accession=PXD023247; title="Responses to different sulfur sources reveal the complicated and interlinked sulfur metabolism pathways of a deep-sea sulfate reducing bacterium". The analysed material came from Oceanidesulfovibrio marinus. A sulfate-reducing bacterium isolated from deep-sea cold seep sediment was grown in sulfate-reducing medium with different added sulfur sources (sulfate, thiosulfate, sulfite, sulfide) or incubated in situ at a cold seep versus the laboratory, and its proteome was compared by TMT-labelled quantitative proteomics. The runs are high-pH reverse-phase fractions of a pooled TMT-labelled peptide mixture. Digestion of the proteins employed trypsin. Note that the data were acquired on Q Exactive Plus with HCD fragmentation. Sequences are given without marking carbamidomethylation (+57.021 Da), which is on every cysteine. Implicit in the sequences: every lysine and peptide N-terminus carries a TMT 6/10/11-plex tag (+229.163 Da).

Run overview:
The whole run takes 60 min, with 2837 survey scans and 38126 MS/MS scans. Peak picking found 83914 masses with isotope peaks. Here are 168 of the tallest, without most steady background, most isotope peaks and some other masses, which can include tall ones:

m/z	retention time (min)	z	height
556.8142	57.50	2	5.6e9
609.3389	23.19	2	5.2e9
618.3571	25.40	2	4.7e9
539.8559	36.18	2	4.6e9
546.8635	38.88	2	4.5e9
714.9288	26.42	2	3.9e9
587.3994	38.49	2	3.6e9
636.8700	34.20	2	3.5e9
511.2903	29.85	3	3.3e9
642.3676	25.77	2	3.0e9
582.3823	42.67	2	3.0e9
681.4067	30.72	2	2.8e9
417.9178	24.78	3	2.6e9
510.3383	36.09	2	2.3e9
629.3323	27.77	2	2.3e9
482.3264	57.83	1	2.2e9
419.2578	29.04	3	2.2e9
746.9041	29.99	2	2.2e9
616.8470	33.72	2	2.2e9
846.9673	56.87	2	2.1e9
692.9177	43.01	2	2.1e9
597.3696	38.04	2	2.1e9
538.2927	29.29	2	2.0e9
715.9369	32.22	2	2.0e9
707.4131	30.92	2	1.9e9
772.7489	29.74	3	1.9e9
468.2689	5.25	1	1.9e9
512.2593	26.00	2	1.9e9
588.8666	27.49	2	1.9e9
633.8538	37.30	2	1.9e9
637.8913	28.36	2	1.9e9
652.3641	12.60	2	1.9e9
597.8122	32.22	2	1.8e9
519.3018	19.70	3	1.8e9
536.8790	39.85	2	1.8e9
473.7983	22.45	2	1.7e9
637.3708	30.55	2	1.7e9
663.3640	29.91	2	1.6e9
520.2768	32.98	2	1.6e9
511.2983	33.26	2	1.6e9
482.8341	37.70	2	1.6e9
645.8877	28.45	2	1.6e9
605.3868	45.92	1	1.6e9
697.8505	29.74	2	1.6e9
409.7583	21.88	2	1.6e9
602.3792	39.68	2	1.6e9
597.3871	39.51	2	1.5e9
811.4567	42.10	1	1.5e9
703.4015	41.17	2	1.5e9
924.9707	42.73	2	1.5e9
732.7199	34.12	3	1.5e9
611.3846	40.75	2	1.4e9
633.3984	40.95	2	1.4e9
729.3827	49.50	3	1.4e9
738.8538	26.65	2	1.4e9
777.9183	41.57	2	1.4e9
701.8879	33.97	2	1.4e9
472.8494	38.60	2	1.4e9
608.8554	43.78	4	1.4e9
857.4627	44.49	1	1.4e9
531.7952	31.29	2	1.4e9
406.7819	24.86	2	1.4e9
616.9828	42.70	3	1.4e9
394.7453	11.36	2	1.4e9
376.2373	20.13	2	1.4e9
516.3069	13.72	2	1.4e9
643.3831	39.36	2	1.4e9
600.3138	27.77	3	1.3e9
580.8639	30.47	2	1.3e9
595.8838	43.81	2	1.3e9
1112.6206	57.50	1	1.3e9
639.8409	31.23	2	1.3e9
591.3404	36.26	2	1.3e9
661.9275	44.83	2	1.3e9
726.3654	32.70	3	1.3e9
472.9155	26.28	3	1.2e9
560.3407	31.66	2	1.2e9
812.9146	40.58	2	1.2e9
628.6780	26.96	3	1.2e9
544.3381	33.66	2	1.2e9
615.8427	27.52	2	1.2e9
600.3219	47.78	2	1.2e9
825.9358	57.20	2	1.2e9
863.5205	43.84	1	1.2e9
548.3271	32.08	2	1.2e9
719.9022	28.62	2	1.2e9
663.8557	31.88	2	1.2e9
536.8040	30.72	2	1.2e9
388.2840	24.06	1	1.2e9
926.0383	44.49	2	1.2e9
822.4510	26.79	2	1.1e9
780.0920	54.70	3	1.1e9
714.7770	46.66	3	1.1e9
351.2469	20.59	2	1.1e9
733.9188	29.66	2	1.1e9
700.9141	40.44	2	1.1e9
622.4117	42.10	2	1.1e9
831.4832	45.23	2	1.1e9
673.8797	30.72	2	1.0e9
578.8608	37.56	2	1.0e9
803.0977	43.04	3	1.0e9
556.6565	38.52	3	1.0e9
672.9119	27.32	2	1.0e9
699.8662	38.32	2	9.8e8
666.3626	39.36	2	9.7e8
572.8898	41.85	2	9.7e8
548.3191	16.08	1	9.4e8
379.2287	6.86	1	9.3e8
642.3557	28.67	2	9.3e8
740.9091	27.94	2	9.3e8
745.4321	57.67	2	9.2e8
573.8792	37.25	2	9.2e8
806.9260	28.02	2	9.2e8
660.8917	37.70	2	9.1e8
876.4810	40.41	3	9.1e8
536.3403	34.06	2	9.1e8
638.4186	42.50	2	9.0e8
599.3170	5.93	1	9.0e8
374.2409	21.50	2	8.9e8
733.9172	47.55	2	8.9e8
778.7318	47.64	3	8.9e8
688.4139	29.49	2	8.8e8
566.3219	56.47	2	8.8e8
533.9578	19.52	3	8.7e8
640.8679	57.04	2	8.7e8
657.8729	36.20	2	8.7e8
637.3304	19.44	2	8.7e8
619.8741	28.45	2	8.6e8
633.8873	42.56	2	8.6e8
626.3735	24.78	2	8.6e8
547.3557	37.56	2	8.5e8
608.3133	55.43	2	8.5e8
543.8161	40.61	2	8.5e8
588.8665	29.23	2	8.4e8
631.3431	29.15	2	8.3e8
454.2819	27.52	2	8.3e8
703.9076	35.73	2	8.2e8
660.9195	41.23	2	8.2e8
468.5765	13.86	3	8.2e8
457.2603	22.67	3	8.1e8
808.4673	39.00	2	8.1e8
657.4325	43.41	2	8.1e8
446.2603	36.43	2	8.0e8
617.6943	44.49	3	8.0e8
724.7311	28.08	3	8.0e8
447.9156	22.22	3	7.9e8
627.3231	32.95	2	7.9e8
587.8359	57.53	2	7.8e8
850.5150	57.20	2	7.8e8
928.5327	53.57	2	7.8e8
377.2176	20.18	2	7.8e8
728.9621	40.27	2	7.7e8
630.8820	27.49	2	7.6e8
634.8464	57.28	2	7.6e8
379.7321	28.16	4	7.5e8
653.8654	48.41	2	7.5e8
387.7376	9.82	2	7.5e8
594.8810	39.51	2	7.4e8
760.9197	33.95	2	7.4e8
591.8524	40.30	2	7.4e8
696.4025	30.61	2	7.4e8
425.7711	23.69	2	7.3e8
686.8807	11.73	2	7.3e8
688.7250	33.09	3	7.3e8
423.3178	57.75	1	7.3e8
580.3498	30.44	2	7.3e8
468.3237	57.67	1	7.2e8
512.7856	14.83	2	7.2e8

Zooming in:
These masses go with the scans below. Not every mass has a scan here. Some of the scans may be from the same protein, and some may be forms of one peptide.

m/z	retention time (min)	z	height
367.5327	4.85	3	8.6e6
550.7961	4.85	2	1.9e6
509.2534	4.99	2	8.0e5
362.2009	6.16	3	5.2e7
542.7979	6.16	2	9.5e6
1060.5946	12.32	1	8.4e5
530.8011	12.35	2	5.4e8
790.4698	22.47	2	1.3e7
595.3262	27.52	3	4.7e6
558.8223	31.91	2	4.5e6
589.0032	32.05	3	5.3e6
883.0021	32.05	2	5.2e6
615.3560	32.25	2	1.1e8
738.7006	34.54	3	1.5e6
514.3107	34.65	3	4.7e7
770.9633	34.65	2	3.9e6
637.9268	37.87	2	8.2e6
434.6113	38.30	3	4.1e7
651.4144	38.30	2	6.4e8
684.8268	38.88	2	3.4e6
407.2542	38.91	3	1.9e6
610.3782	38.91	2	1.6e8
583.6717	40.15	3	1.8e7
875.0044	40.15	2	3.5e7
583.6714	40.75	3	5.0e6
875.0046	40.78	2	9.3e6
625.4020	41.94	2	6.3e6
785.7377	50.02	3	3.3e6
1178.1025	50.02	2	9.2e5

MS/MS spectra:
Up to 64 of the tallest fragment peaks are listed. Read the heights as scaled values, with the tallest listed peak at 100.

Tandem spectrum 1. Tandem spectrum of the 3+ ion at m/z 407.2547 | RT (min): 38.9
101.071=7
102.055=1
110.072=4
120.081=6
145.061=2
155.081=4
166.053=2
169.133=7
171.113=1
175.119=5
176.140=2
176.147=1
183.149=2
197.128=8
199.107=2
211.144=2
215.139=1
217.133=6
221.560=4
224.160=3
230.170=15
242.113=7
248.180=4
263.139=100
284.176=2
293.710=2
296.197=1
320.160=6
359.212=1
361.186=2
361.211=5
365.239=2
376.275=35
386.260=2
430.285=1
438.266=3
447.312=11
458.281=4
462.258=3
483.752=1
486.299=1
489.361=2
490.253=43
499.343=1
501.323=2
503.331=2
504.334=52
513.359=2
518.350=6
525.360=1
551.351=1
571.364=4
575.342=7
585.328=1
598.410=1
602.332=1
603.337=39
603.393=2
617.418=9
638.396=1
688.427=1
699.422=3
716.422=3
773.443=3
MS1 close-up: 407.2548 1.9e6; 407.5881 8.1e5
Top candidate: MELLGAK, 95%
Fragment assignments:
* 102.055 = imm. E
* 171.113 = int LG
* 224.160 = y2^2
* 230.170 = tag ion
* 361.211 = b1
* 376.275 = y1
* 447.312 = y2
* 462.258 = a2
* 490.253 = b2
* 504.334 = y3
* 575.342 = a3
* 585.328 = b3-H2O
* 603.337 = b3
* 617.418 = y4
* 688.427 = a4
* 716.422 = b4
* 773.443 = b5

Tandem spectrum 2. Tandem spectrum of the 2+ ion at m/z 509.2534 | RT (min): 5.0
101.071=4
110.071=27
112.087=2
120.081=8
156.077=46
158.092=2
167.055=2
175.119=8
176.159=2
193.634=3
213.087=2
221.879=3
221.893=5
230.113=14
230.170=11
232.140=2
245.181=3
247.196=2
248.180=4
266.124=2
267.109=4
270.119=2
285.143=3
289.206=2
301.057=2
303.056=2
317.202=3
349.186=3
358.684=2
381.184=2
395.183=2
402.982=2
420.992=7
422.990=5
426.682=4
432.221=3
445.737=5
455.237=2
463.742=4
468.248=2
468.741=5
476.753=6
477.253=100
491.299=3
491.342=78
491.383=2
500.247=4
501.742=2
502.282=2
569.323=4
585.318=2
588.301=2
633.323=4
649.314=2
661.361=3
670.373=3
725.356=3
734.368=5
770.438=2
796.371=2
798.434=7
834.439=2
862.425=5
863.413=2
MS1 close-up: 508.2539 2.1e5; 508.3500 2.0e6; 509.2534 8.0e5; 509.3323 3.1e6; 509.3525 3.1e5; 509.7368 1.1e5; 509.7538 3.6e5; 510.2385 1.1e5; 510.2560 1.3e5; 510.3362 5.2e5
Top candidate: unidentified

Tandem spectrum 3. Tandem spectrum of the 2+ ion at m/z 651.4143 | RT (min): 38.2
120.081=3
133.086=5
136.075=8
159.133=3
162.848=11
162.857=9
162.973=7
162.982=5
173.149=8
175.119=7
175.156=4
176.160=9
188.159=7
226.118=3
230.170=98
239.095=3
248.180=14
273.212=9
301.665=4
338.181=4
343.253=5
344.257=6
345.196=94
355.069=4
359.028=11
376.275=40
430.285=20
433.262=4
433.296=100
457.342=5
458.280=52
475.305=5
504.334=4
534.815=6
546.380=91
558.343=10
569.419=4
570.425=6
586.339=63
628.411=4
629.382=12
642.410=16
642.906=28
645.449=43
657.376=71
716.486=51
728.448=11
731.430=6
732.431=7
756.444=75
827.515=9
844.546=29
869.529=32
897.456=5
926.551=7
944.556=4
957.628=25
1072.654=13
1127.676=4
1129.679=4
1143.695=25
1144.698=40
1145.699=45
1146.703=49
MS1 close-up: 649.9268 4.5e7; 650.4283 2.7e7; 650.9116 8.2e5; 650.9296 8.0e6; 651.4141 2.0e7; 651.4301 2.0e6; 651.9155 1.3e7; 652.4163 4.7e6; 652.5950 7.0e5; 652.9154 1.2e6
Top candidate: DLQAVIGK, 99%
Fragment assignments:
* 230.170 = tag ion
* 345.196 = b1
* 376.275 = y1
* 430.285 = a2
* 433.296 = y2
* 458.280 = b2
* 546.380 = y3
* 558.343 = a3
* 586.339 = b3
* 629.382 = a4
* 642.410 = precursor-H2O^2
* 645.449 = y4
* 657.376 = b4
* 716.486 = y5
* 728.448 = a5
* 756.444 = b5
* 827.515 = y6-NH3
* 844.546 = y6
* 869.529 = b6
* 926.551 = b7
* 957.628 = y7

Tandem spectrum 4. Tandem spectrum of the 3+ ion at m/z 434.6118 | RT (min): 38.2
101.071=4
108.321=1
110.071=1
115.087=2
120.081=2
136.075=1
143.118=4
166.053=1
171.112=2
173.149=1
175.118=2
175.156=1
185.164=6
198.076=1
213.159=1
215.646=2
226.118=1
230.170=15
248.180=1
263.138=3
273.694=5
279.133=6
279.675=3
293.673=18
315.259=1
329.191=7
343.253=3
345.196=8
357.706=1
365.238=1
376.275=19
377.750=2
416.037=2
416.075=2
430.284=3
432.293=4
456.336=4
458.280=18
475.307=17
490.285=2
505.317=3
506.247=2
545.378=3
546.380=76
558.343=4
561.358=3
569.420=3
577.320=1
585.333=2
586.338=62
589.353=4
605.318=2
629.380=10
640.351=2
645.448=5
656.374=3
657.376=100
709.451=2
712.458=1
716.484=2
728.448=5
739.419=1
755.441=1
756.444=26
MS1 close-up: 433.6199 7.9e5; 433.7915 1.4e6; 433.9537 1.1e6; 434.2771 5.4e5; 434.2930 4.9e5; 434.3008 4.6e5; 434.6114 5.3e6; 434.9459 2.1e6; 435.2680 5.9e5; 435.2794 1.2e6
The same neutral mass as scan 3, in a different charge state and at about the same time. Shared peaks include that scan's b2, b3, b4, b5, y1, y3, y4 and y5.
Top candidate: DLQAVIGK, 99%
Fragment assignments:
* 101.071 = imm. Q
* 143.118 = int AV-CO
* 171.112 = int AV
* 185.164 = int VI-CO
* 213.159 = int VI
* 230.170 = tag ion
* 273.694 = y3^2
* 345.196 = b1
* 376.275 = y1
* 430.284 = a2
* 458.280 = b2
* 546.380 = y3
* 558.343 = a3
* 586.338 = b3
* 629.380 = a4
* 640.351 = b4-NH3
* 645.448 = y4
* 657.376 = b4
* 716.484 = y5
* 728.448 = a5
* 739.419 = b5-NH3
* 756.444 = b5

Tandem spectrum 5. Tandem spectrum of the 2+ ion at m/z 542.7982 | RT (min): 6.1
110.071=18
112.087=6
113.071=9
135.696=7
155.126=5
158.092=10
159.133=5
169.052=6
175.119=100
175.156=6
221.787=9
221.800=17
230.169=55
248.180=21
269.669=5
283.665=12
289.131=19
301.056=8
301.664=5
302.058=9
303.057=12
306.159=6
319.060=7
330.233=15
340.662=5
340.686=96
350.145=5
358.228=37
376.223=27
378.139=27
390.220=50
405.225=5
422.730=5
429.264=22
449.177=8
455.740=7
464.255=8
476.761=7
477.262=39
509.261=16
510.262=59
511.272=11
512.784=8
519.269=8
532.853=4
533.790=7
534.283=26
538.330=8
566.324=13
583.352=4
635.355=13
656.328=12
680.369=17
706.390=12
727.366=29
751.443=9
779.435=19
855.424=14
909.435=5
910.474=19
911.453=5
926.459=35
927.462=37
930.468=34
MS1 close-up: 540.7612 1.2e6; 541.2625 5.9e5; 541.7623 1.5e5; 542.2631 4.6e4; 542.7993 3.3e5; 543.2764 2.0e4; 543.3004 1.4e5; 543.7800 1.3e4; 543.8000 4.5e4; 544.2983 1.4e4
Top candidate: QAHNVMR, 99%
Fragment assignments:
* 110.071 = imm. H
* 112.087 = imm. R-NH3
* 158.092 = y1-NH3
* 175.119 = y1
* 230.169 = tag ion
* 289.131 = y2-NH3
* 306.159 = y2
* 330.233 = a1
* 340.686 = b4^2
* 358.228 = b1
* 390.220 = b5^2
* 405.225 = y3
* 429.264 = b2
* 455.740 = b6^2
* 519.269 = y4
* 533.790 = precursor-H2O^2
* 534.283 = precursor-NH3^2
* 538.330 = a3
* 566.324 = b3
* 656.328 = y5
* 680.369 = b4
* 727.366 = y6
* 751.443 = a5
* 779.435 = b5
* 910.474 = b6

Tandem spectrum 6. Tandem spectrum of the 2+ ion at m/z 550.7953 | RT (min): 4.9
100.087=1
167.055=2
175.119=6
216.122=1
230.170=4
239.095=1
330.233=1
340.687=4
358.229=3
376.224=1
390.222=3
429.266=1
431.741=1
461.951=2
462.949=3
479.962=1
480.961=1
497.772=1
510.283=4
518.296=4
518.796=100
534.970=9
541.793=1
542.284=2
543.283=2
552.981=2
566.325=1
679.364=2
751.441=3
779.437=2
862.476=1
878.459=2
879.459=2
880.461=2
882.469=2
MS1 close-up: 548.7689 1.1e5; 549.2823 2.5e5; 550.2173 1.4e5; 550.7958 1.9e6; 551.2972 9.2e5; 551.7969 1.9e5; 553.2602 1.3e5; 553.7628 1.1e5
Relative to scan 5, this peptide measures about 15.99 Da heavier. The peaks in common include that scan's b1, b2, b3, b4^2, b5, b5^2 and y1.
Top candidate: QAHNVM[Oxidation]R, 90%
Fragment assignments:
* 175.119 = y1
* 230.170 = tag ion
* 330.233 = a1
* 340.687 = b4^2
* 358.229 = b1
* 390.222 = b5^2
* 429.266 = b2
* 518.796 = precursor-CH4SO^2
* 541.793 = precursor-H2O^2
* 542.284 = precursor-NH3^2
* 566.325 = b3
* 679.364 = y6-CH4SO
* 751.441 = a5
* 779.437 = b5
* 862.476 = b6-CH4SO

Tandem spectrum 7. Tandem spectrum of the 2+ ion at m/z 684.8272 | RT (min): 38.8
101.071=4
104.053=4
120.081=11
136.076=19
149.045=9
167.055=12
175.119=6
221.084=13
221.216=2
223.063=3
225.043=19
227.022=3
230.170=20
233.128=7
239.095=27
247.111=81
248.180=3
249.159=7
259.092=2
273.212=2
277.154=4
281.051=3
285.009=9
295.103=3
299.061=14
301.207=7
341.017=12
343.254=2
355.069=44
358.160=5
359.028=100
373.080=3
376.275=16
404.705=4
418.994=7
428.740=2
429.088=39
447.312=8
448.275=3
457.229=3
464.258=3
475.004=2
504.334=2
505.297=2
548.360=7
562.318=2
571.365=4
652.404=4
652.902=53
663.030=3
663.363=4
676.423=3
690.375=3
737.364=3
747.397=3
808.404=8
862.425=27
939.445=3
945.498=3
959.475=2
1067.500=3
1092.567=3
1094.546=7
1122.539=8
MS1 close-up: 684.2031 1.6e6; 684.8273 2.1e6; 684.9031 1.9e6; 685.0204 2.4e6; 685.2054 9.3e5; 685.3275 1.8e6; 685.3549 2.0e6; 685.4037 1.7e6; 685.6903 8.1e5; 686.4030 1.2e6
Top candidate: AFGGQGDPYPM, 99%
Fragment assignments:
* 101.071 = imm. Q
* 104.053 = imm. M
* 120.081 = imm. F
* 136.076 = imm. Y
* 230.170 = tag ion
* 247.111 = y2
* 273.212 = a1
* 301.207 = b1
* 448.275 = b2
* 505.297 = b3
* 562.318 = b4
* 690.375 = b5
* 747.397 = b6
* 862.425 = b7
* 959.475 = b8
* 1094.546 = a9
* 1122.539 = b9

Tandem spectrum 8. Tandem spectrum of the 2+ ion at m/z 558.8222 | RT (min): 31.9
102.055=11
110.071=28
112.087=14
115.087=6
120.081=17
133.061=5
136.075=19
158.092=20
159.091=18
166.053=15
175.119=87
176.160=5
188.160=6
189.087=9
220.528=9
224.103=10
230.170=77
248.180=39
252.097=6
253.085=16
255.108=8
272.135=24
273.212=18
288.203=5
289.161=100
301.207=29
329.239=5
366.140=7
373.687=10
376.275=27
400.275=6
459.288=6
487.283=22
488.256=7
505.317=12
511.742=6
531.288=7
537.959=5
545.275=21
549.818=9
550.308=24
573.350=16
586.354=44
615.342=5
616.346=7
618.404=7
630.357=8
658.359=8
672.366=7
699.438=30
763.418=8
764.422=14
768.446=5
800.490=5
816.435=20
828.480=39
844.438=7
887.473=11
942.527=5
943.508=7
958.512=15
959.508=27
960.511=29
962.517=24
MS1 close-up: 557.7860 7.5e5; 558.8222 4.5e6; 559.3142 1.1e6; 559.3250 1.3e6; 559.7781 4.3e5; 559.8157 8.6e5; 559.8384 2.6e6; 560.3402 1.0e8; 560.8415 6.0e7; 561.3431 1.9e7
Top candidate: AWVLENR, 98%
Fragment assignments:
* 102.055 = imm. E
* 112.087 = imm. R-NH3
* 158.092 = y1-NH3
* 159.091 = imm. W
* 175.119 = y1
* 230.170 = tag ion
* 272.135 = y2-NH3
* 273.212 = a1
* 289.161 = y2
* 301.207 = b1
* 459.288 = a2
* 487.283 = b2
* 531.288 = y4
* 549.818 = precursor-H2O^2
* 550.308 = precursor-NH3^2
* 586.354 = b3
* 630.357 = y5
* 699.438 = b4
* 800.490 = a5
* 816.435 = y6
* 828.480 = b5
* 942.527 = b6

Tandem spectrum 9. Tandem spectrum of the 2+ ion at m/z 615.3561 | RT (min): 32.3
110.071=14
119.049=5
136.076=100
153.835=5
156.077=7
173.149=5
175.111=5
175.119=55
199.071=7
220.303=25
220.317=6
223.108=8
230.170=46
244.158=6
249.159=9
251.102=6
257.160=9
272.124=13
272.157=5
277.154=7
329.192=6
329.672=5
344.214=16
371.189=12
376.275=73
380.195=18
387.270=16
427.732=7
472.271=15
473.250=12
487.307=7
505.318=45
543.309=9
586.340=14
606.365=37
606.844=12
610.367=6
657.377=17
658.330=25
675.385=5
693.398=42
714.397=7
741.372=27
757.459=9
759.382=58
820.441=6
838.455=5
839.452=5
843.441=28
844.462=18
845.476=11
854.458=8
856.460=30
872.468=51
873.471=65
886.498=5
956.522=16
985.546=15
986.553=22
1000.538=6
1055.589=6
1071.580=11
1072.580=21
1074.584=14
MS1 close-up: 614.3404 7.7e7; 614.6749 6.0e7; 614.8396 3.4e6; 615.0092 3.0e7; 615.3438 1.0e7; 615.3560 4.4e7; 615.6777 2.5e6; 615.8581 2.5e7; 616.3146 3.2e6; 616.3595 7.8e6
Top candidate: NELQELVR, 99%
Fragment assignments:
* 175.119 = y1
* 230.170 = tag ion
* 257.160 = y2-NH3
* 344.214 = b1
* 387.270 = y3
* 473.250 = b2
* 586.340 = b3
* 606.844 = precursor-NH3^2
* 714.397 = b4
* 757.459 = y6
* 843.441 = b5
* 886.498 = y7
* 956.522 = b6
* 1055.589 = b7

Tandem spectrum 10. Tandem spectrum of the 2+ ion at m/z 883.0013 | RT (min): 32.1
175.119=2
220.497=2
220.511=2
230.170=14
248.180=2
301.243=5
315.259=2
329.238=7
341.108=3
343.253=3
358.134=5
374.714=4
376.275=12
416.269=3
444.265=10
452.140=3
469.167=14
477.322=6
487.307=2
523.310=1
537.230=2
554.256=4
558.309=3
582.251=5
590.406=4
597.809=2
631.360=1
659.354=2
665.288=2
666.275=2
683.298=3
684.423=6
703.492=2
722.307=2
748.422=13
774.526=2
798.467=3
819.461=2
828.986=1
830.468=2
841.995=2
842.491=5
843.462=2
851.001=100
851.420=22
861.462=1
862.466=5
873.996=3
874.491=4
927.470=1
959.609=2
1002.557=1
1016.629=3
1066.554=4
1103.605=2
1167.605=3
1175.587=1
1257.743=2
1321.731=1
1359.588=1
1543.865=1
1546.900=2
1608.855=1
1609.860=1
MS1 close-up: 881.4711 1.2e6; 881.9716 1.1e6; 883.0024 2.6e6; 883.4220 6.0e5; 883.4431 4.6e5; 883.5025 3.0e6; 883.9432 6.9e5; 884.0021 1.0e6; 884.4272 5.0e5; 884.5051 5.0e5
Top candidate: VN[Deamidated]NTM[Oxidation]GQALLTK, 99%
Fragment assignments:
* 230.170 = tag ion
* 301.243 = a1
* 329.238 = b1
* 376.275 = y1
* 416.269 = a2
* 444.265 = b2
* 477.322 = y2
* 558.309 = b3
* 590.406 = y3
* 631.360 = a4
* 659.354 = b4
* 703.492 = y4
* 774.526 = y5
* 851.001 = precursor-CH4SO^2
* 873.996 = precursor-H2O^2
* 874.491 = precursor-NH3^2
* 927.470 = b7-CH4SO
* 959.609 = y7
* 1175.587 = b9
* 1321.731 = y10

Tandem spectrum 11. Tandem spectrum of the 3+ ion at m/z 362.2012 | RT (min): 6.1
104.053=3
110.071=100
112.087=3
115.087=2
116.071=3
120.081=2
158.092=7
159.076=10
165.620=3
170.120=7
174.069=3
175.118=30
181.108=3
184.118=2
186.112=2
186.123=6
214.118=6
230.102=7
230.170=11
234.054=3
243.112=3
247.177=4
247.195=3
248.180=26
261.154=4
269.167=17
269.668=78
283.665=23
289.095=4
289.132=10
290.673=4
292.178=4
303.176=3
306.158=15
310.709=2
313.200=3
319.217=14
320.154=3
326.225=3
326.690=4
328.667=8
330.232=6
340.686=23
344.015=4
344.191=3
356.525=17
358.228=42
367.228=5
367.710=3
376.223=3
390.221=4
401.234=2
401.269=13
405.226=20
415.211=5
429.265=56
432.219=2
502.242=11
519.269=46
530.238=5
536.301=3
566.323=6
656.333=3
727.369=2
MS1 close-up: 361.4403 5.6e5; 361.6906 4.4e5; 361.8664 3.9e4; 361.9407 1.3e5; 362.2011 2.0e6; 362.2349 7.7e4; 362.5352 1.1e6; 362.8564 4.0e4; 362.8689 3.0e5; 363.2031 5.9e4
Same neutral mass as scan 5, at another charge and at about the same time. The peaks in common include scan 5's b4^2, b5^2, y1, y2, y3, y4, y5 and y6.
Top candidate: QAHNVMR, 99%
Fragment assignments:
* 104.053 = imm. M
* 110.071 = imm. H
* 112.087 = imm. R-NH3
* 158.092 = y1-NH3
* 175.118 = y1
* 186.123 = int NV-CO
* 214.118 = int NV
* 230.170 = tag ion
* 283.665 = b3^2
* 289.132 = y2-NH3
* 306.158 = y2
* 320.154 = y5-NH3^2
* 328.667 = y5^2
* 330.232 = a1
* 340.686 = b4^2
* 356.525 = precursor-NH3^3
* 358.228 = b1
* 390.221 = b5^2
* 401.269 = a2
* 405.226 = y3
* 429.265 = b2
* 502.242 = y4-NH3
* 519.269 = y4
* 566.323 = b3
* 656.333 = y5
* 727.369 = y6

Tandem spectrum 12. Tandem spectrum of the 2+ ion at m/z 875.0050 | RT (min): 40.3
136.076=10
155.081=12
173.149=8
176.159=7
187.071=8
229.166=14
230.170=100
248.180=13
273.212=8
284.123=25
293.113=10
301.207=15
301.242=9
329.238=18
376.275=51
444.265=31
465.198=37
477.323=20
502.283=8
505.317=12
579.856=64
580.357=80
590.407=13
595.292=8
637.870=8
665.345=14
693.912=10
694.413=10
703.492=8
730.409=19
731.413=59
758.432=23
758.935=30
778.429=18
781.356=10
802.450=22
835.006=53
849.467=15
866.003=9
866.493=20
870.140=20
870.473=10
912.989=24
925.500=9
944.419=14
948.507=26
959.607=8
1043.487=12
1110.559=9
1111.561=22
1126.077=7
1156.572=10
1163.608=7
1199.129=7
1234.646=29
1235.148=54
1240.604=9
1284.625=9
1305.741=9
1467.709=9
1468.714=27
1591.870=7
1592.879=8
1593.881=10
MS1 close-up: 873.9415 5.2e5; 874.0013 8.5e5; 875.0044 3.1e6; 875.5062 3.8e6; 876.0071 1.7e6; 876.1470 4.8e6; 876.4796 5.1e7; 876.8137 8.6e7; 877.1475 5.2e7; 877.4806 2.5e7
Compared with scan 10, the neutral mass is about 15.99 Da lighter. Recurring here: that scan's b1, b2, y1, y2, y3, y4 and y7. Shifted by that mass: scan 10's y10 to 1305.741.
Top candidate: VN[Deamidated]NTMGQALLTK, 99%
Fragment assignments:
* 230.170 = tag ion
* 301.242 = a1
* 329.238 = b1
* 376.275 = y1
* 444.265 = b2
* 477.323 = y2
* 590.407 = y3
* 703.492 = y4
* 866.003 = precursor-H2O^2
* 866.493 = precursor-NH3^2
* 959.607 = y7
* 1305.741 = y10

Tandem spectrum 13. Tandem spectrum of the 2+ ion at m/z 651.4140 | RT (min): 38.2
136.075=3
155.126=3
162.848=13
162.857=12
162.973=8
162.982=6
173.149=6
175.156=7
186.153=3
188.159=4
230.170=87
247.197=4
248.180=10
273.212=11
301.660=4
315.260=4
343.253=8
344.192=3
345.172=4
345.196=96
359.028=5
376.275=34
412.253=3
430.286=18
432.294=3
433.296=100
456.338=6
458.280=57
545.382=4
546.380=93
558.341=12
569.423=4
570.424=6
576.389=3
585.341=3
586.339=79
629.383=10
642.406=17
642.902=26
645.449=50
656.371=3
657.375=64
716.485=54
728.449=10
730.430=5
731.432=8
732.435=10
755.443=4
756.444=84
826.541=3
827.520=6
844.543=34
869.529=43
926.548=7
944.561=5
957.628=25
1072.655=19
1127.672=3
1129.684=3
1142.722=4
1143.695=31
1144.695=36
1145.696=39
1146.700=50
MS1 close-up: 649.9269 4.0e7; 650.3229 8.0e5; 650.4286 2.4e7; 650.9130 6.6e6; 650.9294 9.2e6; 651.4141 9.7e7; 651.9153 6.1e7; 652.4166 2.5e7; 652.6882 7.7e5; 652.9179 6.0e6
Same neutral mass as scan 4, at another charge and at about the same time. Recurring here: that scan's b2, b3, b4, b5, y1, y3, y4 and y5.
Top candidate: DLQAVIGK, 99%
Fragment assignments:
* 230.170 = tag ion
* 345.196 = b1
* 376.275 = y1
* 412.253 = int LQAV
* 430.286 = a2
* 433.296 = y2
* 458.280 = b2
* 546.380 = y3
* 558.341 = a3
* 586.339 = b3
* 629.383 = a4
* 642.406 = precursor-H2O^2
* 642.902 = precursor-NH3^2
* 645.449 = y4
* 657.375 = b4
* 716.485 = y5
* 728.449 = a5
* 756.444 = b5
* 827.520 = y6-NH3
* 844.543 = y6
* 869.529 = b6
* 926.548 = b7
* 957.628 = y7

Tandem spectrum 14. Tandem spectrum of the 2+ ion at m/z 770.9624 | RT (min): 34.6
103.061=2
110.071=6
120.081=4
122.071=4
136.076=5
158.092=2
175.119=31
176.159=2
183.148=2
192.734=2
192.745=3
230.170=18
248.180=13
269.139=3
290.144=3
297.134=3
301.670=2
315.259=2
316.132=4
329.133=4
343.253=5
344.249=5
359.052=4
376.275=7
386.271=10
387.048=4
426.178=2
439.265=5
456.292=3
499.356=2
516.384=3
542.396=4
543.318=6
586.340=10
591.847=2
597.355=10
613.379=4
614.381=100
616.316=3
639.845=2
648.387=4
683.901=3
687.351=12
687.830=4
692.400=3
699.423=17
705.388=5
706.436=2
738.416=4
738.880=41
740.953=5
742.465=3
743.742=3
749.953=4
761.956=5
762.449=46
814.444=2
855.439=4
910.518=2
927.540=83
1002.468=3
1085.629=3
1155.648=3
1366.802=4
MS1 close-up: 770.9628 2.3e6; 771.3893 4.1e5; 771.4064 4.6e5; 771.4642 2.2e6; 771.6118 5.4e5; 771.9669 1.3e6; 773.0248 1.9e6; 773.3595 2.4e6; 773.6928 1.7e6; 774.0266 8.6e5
Top candidate: RLDPFVQPIAR, 99%
Fragment assignments:
* 120.081 = imm. F
* 158.092 = y1-NH3
* 175.119 = y1
* 230.170 = tag ion
* 386.271 = b1
* 439.265 = y4-NH3
* 456.292 = y4
* 499.356 = b2
* 543.318 = b7^2
* 591.847 = b8^2
* 597.355 = b3-NH3
* 614.381 = b3
* 648.387 = b9^2
* 683.901 = b10^2
* 761.956 = precursor-H2O^2
* 762.449 = precursor-NH3^2
* 910.518 = y8-NH3
* 927.540 = y8
* 1085.629 = b7
* 1155.648 = y10
* 1366.802 = b10

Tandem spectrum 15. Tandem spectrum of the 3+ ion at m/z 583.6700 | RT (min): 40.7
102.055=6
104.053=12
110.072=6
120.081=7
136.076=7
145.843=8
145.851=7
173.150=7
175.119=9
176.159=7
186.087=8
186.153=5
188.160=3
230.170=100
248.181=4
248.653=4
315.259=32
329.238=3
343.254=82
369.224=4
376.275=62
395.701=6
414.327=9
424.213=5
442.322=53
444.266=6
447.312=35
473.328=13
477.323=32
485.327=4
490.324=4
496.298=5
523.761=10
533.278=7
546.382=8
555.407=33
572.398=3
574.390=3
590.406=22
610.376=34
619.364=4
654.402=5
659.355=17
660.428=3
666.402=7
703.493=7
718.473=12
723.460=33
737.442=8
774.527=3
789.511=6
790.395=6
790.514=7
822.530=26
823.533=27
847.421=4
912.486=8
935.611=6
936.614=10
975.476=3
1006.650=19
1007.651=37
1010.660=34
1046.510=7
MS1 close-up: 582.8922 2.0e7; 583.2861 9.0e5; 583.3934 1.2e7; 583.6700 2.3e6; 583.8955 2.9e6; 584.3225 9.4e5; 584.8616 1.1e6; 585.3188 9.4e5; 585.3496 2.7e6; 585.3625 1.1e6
Same neutral mass as scan 12, in a different charge state and at about the same time. Shared peaks include scan 12's b1, b2, y1, y2, y3 and y4.
Top candidate: VN[Deamidated]NTMGQALLTK, 95%
Fragment assignments:
* 104.053 = imm. M
* 230.170 = tag ion
* 329.238 = b1
* 376.275 = y1
* 444.266 = b2
* 477.323 = y2
* 572.398 = y3-H2O
* 590.406 = y3
* 659.355 = b4
* 703.493 = y4
* 774.527 = y5
* 790.395 = b5
* 847.421 = b6
* 975.476 = b7
* 1046.510 = b8

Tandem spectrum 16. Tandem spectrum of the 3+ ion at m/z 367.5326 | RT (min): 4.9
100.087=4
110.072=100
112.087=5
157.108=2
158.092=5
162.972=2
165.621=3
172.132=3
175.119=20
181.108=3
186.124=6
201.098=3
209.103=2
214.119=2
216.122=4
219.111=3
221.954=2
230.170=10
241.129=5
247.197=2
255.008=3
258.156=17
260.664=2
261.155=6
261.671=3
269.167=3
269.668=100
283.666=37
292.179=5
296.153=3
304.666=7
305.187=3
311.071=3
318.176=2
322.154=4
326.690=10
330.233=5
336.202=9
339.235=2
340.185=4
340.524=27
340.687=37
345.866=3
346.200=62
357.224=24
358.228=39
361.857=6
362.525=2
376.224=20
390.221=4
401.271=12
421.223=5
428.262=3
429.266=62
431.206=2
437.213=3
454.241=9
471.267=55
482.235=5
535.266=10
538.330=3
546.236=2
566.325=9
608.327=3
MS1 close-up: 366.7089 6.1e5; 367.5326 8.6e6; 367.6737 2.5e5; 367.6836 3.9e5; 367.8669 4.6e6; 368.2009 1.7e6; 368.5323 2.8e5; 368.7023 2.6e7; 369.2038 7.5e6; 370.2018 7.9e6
Same neutral mass as scan 6, in a different charge state and at about the same time. The peaks in common include that scan's b1, b2, b3, b4^2, b5^2 and y1.
Top candidate: QAHNVM[Oxidation]R, 99%
Fragment assignments:
* 110.072 = imm. H
* 112.087 = imm. R-NH3
* 157.108 = y1-H2O
* 158.092 = y1-NH3
* 175.119 = y1
* 181.108 = int AH-CO
* 186.124 = int NV-CO
* 209.103 = int AH
* 214.119 = int NV
* 230.170 = tag ion
* 258.156 = y2-CH4SO
* 283.666 = b3^2
* 322.154 = y2
* 330.233 = a1
* 340.687 = b4^2
* 346.200 = precursor-CH4SO^3
* 357.224 = y3-CH4SO
* 358.228 = b1
* 361.857 = precursor-NH3^3
* 390.221 = b5^2
* 401.271 = a2
* 421.223 = y3
* 429.266 = b2
* 471.267 = y4-CH4SO
* 535.266 = y4
* 538.330 = a3
* 566.325 = b3
* 608.327 = y5-CH4SO

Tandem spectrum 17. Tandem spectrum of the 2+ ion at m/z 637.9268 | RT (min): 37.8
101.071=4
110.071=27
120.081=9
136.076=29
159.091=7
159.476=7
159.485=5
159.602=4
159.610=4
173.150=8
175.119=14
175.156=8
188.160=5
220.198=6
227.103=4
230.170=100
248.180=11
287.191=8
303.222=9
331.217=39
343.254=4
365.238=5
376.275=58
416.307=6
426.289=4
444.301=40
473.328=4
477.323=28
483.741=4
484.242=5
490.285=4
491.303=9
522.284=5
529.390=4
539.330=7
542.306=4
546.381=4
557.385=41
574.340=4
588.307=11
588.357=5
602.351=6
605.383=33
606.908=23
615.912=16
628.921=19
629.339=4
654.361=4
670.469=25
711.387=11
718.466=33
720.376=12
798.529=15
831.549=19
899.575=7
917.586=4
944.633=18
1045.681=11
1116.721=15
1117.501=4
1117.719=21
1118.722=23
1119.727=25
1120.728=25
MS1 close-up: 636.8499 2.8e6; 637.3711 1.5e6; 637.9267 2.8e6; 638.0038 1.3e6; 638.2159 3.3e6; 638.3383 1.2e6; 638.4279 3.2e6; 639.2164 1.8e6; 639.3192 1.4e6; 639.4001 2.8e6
Top candidate: TLLLQTK, 99%
Fragment assignments:
* 101.071 = imm. Q
* 230.170 = tag ion
* 303.222 = a1
* 331.217 = b1
* 376.275 = y1
* 416.307 = a2
* 426.289 = b2-H2O
* 444.301 = b2
* 477.323 = y2
* 529.390 = a3
* 557.385 = b3
* 588.357 = y3-NH3
* 605.383 = y3
* 628.921 = precursor-H2O^2
* 670.469 = b4
* 718.466 = y4
* 798.529 = b5
* 831.549 = y5
* 899.575 = b6
* 944.633 = y6

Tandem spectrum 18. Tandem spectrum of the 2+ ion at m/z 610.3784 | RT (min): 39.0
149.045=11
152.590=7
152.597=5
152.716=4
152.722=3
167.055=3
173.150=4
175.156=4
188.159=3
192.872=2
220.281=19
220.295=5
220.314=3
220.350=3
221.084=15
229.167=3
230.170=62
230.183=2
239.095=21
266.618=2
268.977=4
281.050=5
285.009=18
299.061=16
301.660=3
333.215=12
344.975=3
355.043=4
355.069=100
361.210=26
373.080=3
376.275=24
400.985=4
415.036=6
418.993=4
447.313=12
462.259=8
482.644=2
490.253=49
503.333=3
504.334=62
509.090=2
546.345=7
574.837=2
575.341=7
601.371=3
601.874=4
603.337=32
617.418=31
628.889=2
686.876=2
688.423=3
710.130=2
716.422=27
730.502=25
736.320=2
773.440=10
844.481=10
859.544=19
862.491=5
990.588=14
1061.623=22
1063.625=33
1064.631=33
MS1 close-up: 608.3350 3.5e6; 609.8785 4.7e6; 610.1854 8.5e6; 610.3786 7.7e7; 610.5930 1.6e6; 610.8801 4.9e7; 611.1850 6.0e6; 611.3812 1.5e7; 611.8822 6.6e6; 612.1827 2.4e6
Same neutral mass as scan 1, in a different charge state and at about the same time. Shared peaks include that scan's b2, b3, b4, b5, y1, y2, y3 and y4.
Top candidate: MELLGAK, 99%
Fragment assignments:
* 230.170 = tag ion
* 333.215 = a1
* 361.210 = b1
* 376.275 = y1
* 447.313 = y2
* 462.259 = a2
* 490.253 = b2
* 504.334 = y3
* 575.341 = a3
* 601.371 = precursor-H2O^2
* 601.874 = precursor-H2O^2 iso1
* 603.337 = b3
* 617.418 = y4
* 688.423 = a4
* 716.422 = b4
* 730.502 = y5
* 773.440 = b5
* 844.481 = b6
* 859.544 = y6

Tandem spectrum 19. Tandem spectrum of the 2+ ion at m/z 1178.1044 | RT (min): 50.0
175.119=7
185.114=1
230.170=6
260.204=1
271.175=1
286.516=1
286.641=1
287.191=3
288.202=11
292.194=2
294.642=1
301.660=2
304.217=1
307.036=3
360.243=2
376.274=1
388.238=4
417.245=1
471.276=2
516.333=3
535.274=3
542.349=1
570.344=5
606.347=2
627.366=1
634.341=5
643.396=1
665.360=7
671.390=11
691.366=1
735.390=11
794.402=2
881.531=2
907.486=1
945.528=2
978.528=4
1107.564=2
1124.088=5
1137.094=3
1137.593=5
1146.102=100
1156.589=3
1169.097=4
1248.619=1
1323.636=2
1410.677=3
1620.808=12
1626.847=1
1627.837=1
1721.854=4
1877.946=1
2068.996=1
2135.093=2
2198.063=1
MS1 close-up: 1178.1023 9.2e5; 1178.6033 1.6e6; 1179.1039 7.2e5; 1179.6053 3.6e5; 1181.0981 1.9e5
Top candidate: GTM[Oxidation]VTPLSSEEALETFELR, 99%
Fragment assignments:
* 175.119 = y1
* 230.170 = tag ion
* 271.175 = y2-NH3
* 287.191 = b1
* 288.202 = y2
* 360.243 = a2
* 388.238 = b2
* 417.245 = y3
* 471.276 = b3-CH4SO
* 535.274 = b3
* 570.344 = b4-CH4SO
* 606.347 = a4
* 634.341 = b4
* 665.360 = y5
* 671.390 = b5-CH4SO
* 735.390 = b5
* 794.402 = y6
* 881.531 = b7-CH4SO
* 907.486 = y7
* 945.528 = b7
* 978.528 = y8
* 1107.564 = y9
* 1146.102 = precursor-CH4SO^2
* 1169.097 = precursor-H2O^2
* 1323.636 = y11
* 1410.677 = y12
* 1620.808 = y14
* 1626.847 = b14-CH4SO
* 1627.837 = b14-CH4SO iso1
* 1721.854 = y15
* 2068.996 = y18

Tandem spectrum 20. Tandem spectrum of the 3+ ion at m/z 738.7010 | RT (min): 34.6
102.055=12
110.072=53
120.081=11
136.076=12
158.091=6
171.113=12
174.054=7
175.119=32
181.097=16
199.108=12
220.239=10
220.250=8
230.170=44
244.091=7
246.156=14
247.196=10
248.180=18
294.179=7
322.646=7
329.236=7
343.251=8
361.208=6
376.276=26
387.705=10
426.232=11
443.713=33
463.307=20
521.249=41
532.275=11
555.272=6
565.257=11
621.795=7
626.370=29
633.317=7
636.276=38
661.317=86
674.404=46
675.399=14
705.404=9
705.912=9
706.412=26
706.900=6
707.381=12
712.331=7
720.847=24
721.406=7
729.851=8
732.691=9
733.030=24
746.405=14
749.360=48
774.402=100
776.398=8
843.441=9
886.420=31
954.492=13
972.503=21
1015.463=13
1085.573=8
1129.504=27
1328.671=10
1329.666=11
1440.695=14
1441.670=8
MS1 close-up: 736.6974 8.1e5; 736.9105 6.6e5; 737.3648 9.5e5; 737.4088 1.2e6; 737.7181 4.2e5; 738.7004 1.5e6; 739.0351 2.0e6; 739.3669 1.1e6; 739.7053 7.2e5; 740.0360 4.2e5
Top candidate: MGNELPTINEHLDSCVR, 99%
Fragment assignments:
* 102.055 = imm. E
* 110.072 = imm. H
* 158.091 = y1-NH3
* 171.113 = int PT-CO
* 175.119 = y1
* 181.097 = int PT-H2O
* 199.108 = int PT
* 230.170 = tag ion
* 244.091 = int NE
* 361.208 = b1
* 426.232 = int PTIN
* 443.713 = y7^2
* 521.249 = y4
* 532.275 = b3
* 565.257 = y9^2
* 621.795 = y10^2
* 636.276 = y5
* 661.317 = b4
* 712.331 = y12-NH3^2
* 720.847 = y12^2
* 732.691 = precursor-H2O^3
* 733.030 = precursor-NH3^3
* 746.405 = a5
* 749.360 = y6
* 774.402 = b5
* 886.420 = y7
* 954.492 = b7-H2O
* 972.503 = b7
* 1015.463 = y8
* 1129.504 = y9
* 1328.671 = b10
* 1329.666 = b10 iso1
* 1440.695 = y12

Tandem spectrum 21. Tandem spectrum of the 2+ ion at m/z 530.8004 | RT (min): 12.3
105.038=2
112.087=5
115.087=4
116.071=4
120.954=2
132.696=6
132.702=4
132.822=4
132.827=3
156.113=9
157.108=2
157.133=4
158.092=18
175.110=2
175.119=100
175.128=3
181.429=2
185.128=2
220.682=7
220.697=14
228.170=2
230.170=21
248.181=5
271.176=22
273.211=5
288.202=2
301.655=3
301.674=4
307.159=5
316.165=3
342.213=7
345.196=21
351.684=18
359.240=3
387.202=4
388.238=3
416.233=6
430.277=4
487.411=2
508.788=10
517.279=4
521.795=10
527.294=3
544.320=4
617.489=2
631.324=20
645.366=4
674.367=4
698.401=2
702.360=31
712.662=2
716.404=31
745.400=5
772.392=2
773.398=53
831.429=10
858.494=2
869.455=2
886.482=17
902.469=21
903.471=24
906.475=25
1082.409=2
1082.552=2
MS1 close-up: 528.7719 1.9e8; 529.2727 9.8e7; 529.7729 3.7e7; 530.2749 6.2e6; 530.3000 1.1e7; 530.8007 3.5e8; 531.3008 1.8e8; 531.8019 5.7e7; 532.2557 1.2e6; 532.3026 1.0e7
Top candidate: DATNAALR, 99%
Fragment assignments:
* 112.087 = imm. R-NH3
* 157.108 = y1-H2O
* 157.133 = int AL-CO
* 158.092 = y1-NH3
* 175.119 = y1
* 185.128 = int AL
* 230.170 = tag ion
* 271.176 = y2-NH3
* 288.202 = y2
* 342.213 = y3-NH3
* 345.196 = b1
* 359.240 = y3
* 388.238 = a2
* 416.233 = b2
* 430.277 = y4
* 517.279 = b3
* 521.795 = precursor-H2O^2
* 527.294 = y5-NH3
* 544.320 = y5
* 631.324 = b4
* 645.366 = y6
* 674.367 = a5
* 702.360 = b5
* 716.404 = y7
* 745.400 = a6
* 773.398 = b6
* 869.455 = b7-NH3
* 886.482 = b7

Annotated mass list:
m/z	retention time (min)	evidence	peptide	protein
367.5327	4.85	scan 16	QAHNVM[Oxidation]R	trpB
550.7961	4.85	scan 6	QAHNVM[Oxidation]R	trpB
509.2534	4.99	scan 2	no label	-
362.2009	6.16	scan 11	QAHNVMR	trpB
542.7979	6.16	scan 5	QAHNVMR	trpB
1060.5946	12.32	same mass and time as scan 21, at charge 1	DATNAALR	trpB
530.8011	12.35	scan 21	DATNAALR	trpB
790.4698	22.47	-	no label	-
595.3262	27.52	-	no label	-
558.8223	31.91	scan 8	AWVLENR	trpB
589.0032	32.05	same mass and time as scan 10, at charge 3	VN[Deamidated]NTM[Oxidation]GQALLTK	trpB
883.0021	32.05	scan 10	VN[Deamidated]NTM[Oxidation]GQALLTK	trpB
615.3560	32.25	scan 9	NELQELVR	Polyprenyl synthetase family protein (A0ABX6NFB4)
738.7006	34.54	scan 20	MGNELPTINEHLDSCVR	Polyprenyl synthetase family protein (A0ABX6NFB4)
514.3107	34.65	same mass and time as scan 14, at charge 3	RLDPFVQPIAR	Polyprenyl synthetase family protein (A0ABX6NFB4)
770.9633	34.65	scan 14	RLDPFVQPIAR	Polyprenyl synthetase family protein (A0ABX6NFB4)
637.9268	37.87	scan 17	TLLLQTK	trpB
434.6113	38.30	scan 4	DLQAVIGK	trpB
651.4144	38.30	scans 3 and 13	DLQAVIGK	trpB
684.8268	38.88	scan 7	AFGGQGDPYPM	Polyprenyl synthetase family protein (A0ABX6NFB4)
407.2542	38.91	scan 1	MELLGAK	trpB
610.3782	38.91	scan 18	MELLGAK	trpB
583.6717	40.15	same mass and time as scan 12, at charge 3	VN[Deamidated]NTMGQALLTK	trpB
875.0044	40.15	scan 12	VN[Deamidated]NTMGQALLTK	trpB
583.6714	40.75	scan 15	VN[Deamidated]NTMGQALLTK	trpB
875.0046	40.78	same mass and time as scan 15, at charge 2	VN[Deamidated]NTMGQALLTK	trpB
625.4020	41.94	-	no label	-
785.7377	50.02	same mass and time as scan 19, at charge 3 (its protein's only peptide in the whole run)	GTM[Oxidation]VTPLSSEEALETFELR	GntR family transcriptional regulator (A0A6P1ZLN7) (rests on one peptide)
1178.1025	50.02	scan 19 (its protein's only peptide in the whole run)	GTM[Oxidation]VTPLSSEEALETFELR	GntR family transcriptional regulator (A0A6P1ZLN7) (rests on one peptide)

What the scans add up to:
- Scans 1, 3, 4, 5, 6, 8, 10, 11, 12, 13, 15, 16, 17, 18 and 21: 7 peptides of Tryptophan synthase beta chain (trpB, A0ABX6NHZ3). These scans cover residues 93-104, 147-160, 173-180, 208-215, 289-295 and 361-367 of its 402 residues.
- Scans 7, 9, 14 and 20: 4 peptides of Polyprenyl synthetase family protein (E8L03_10270, A0ABX6NFB4). These scans cover residues 8-35, 56-66 and 250-257 of its 347 residues.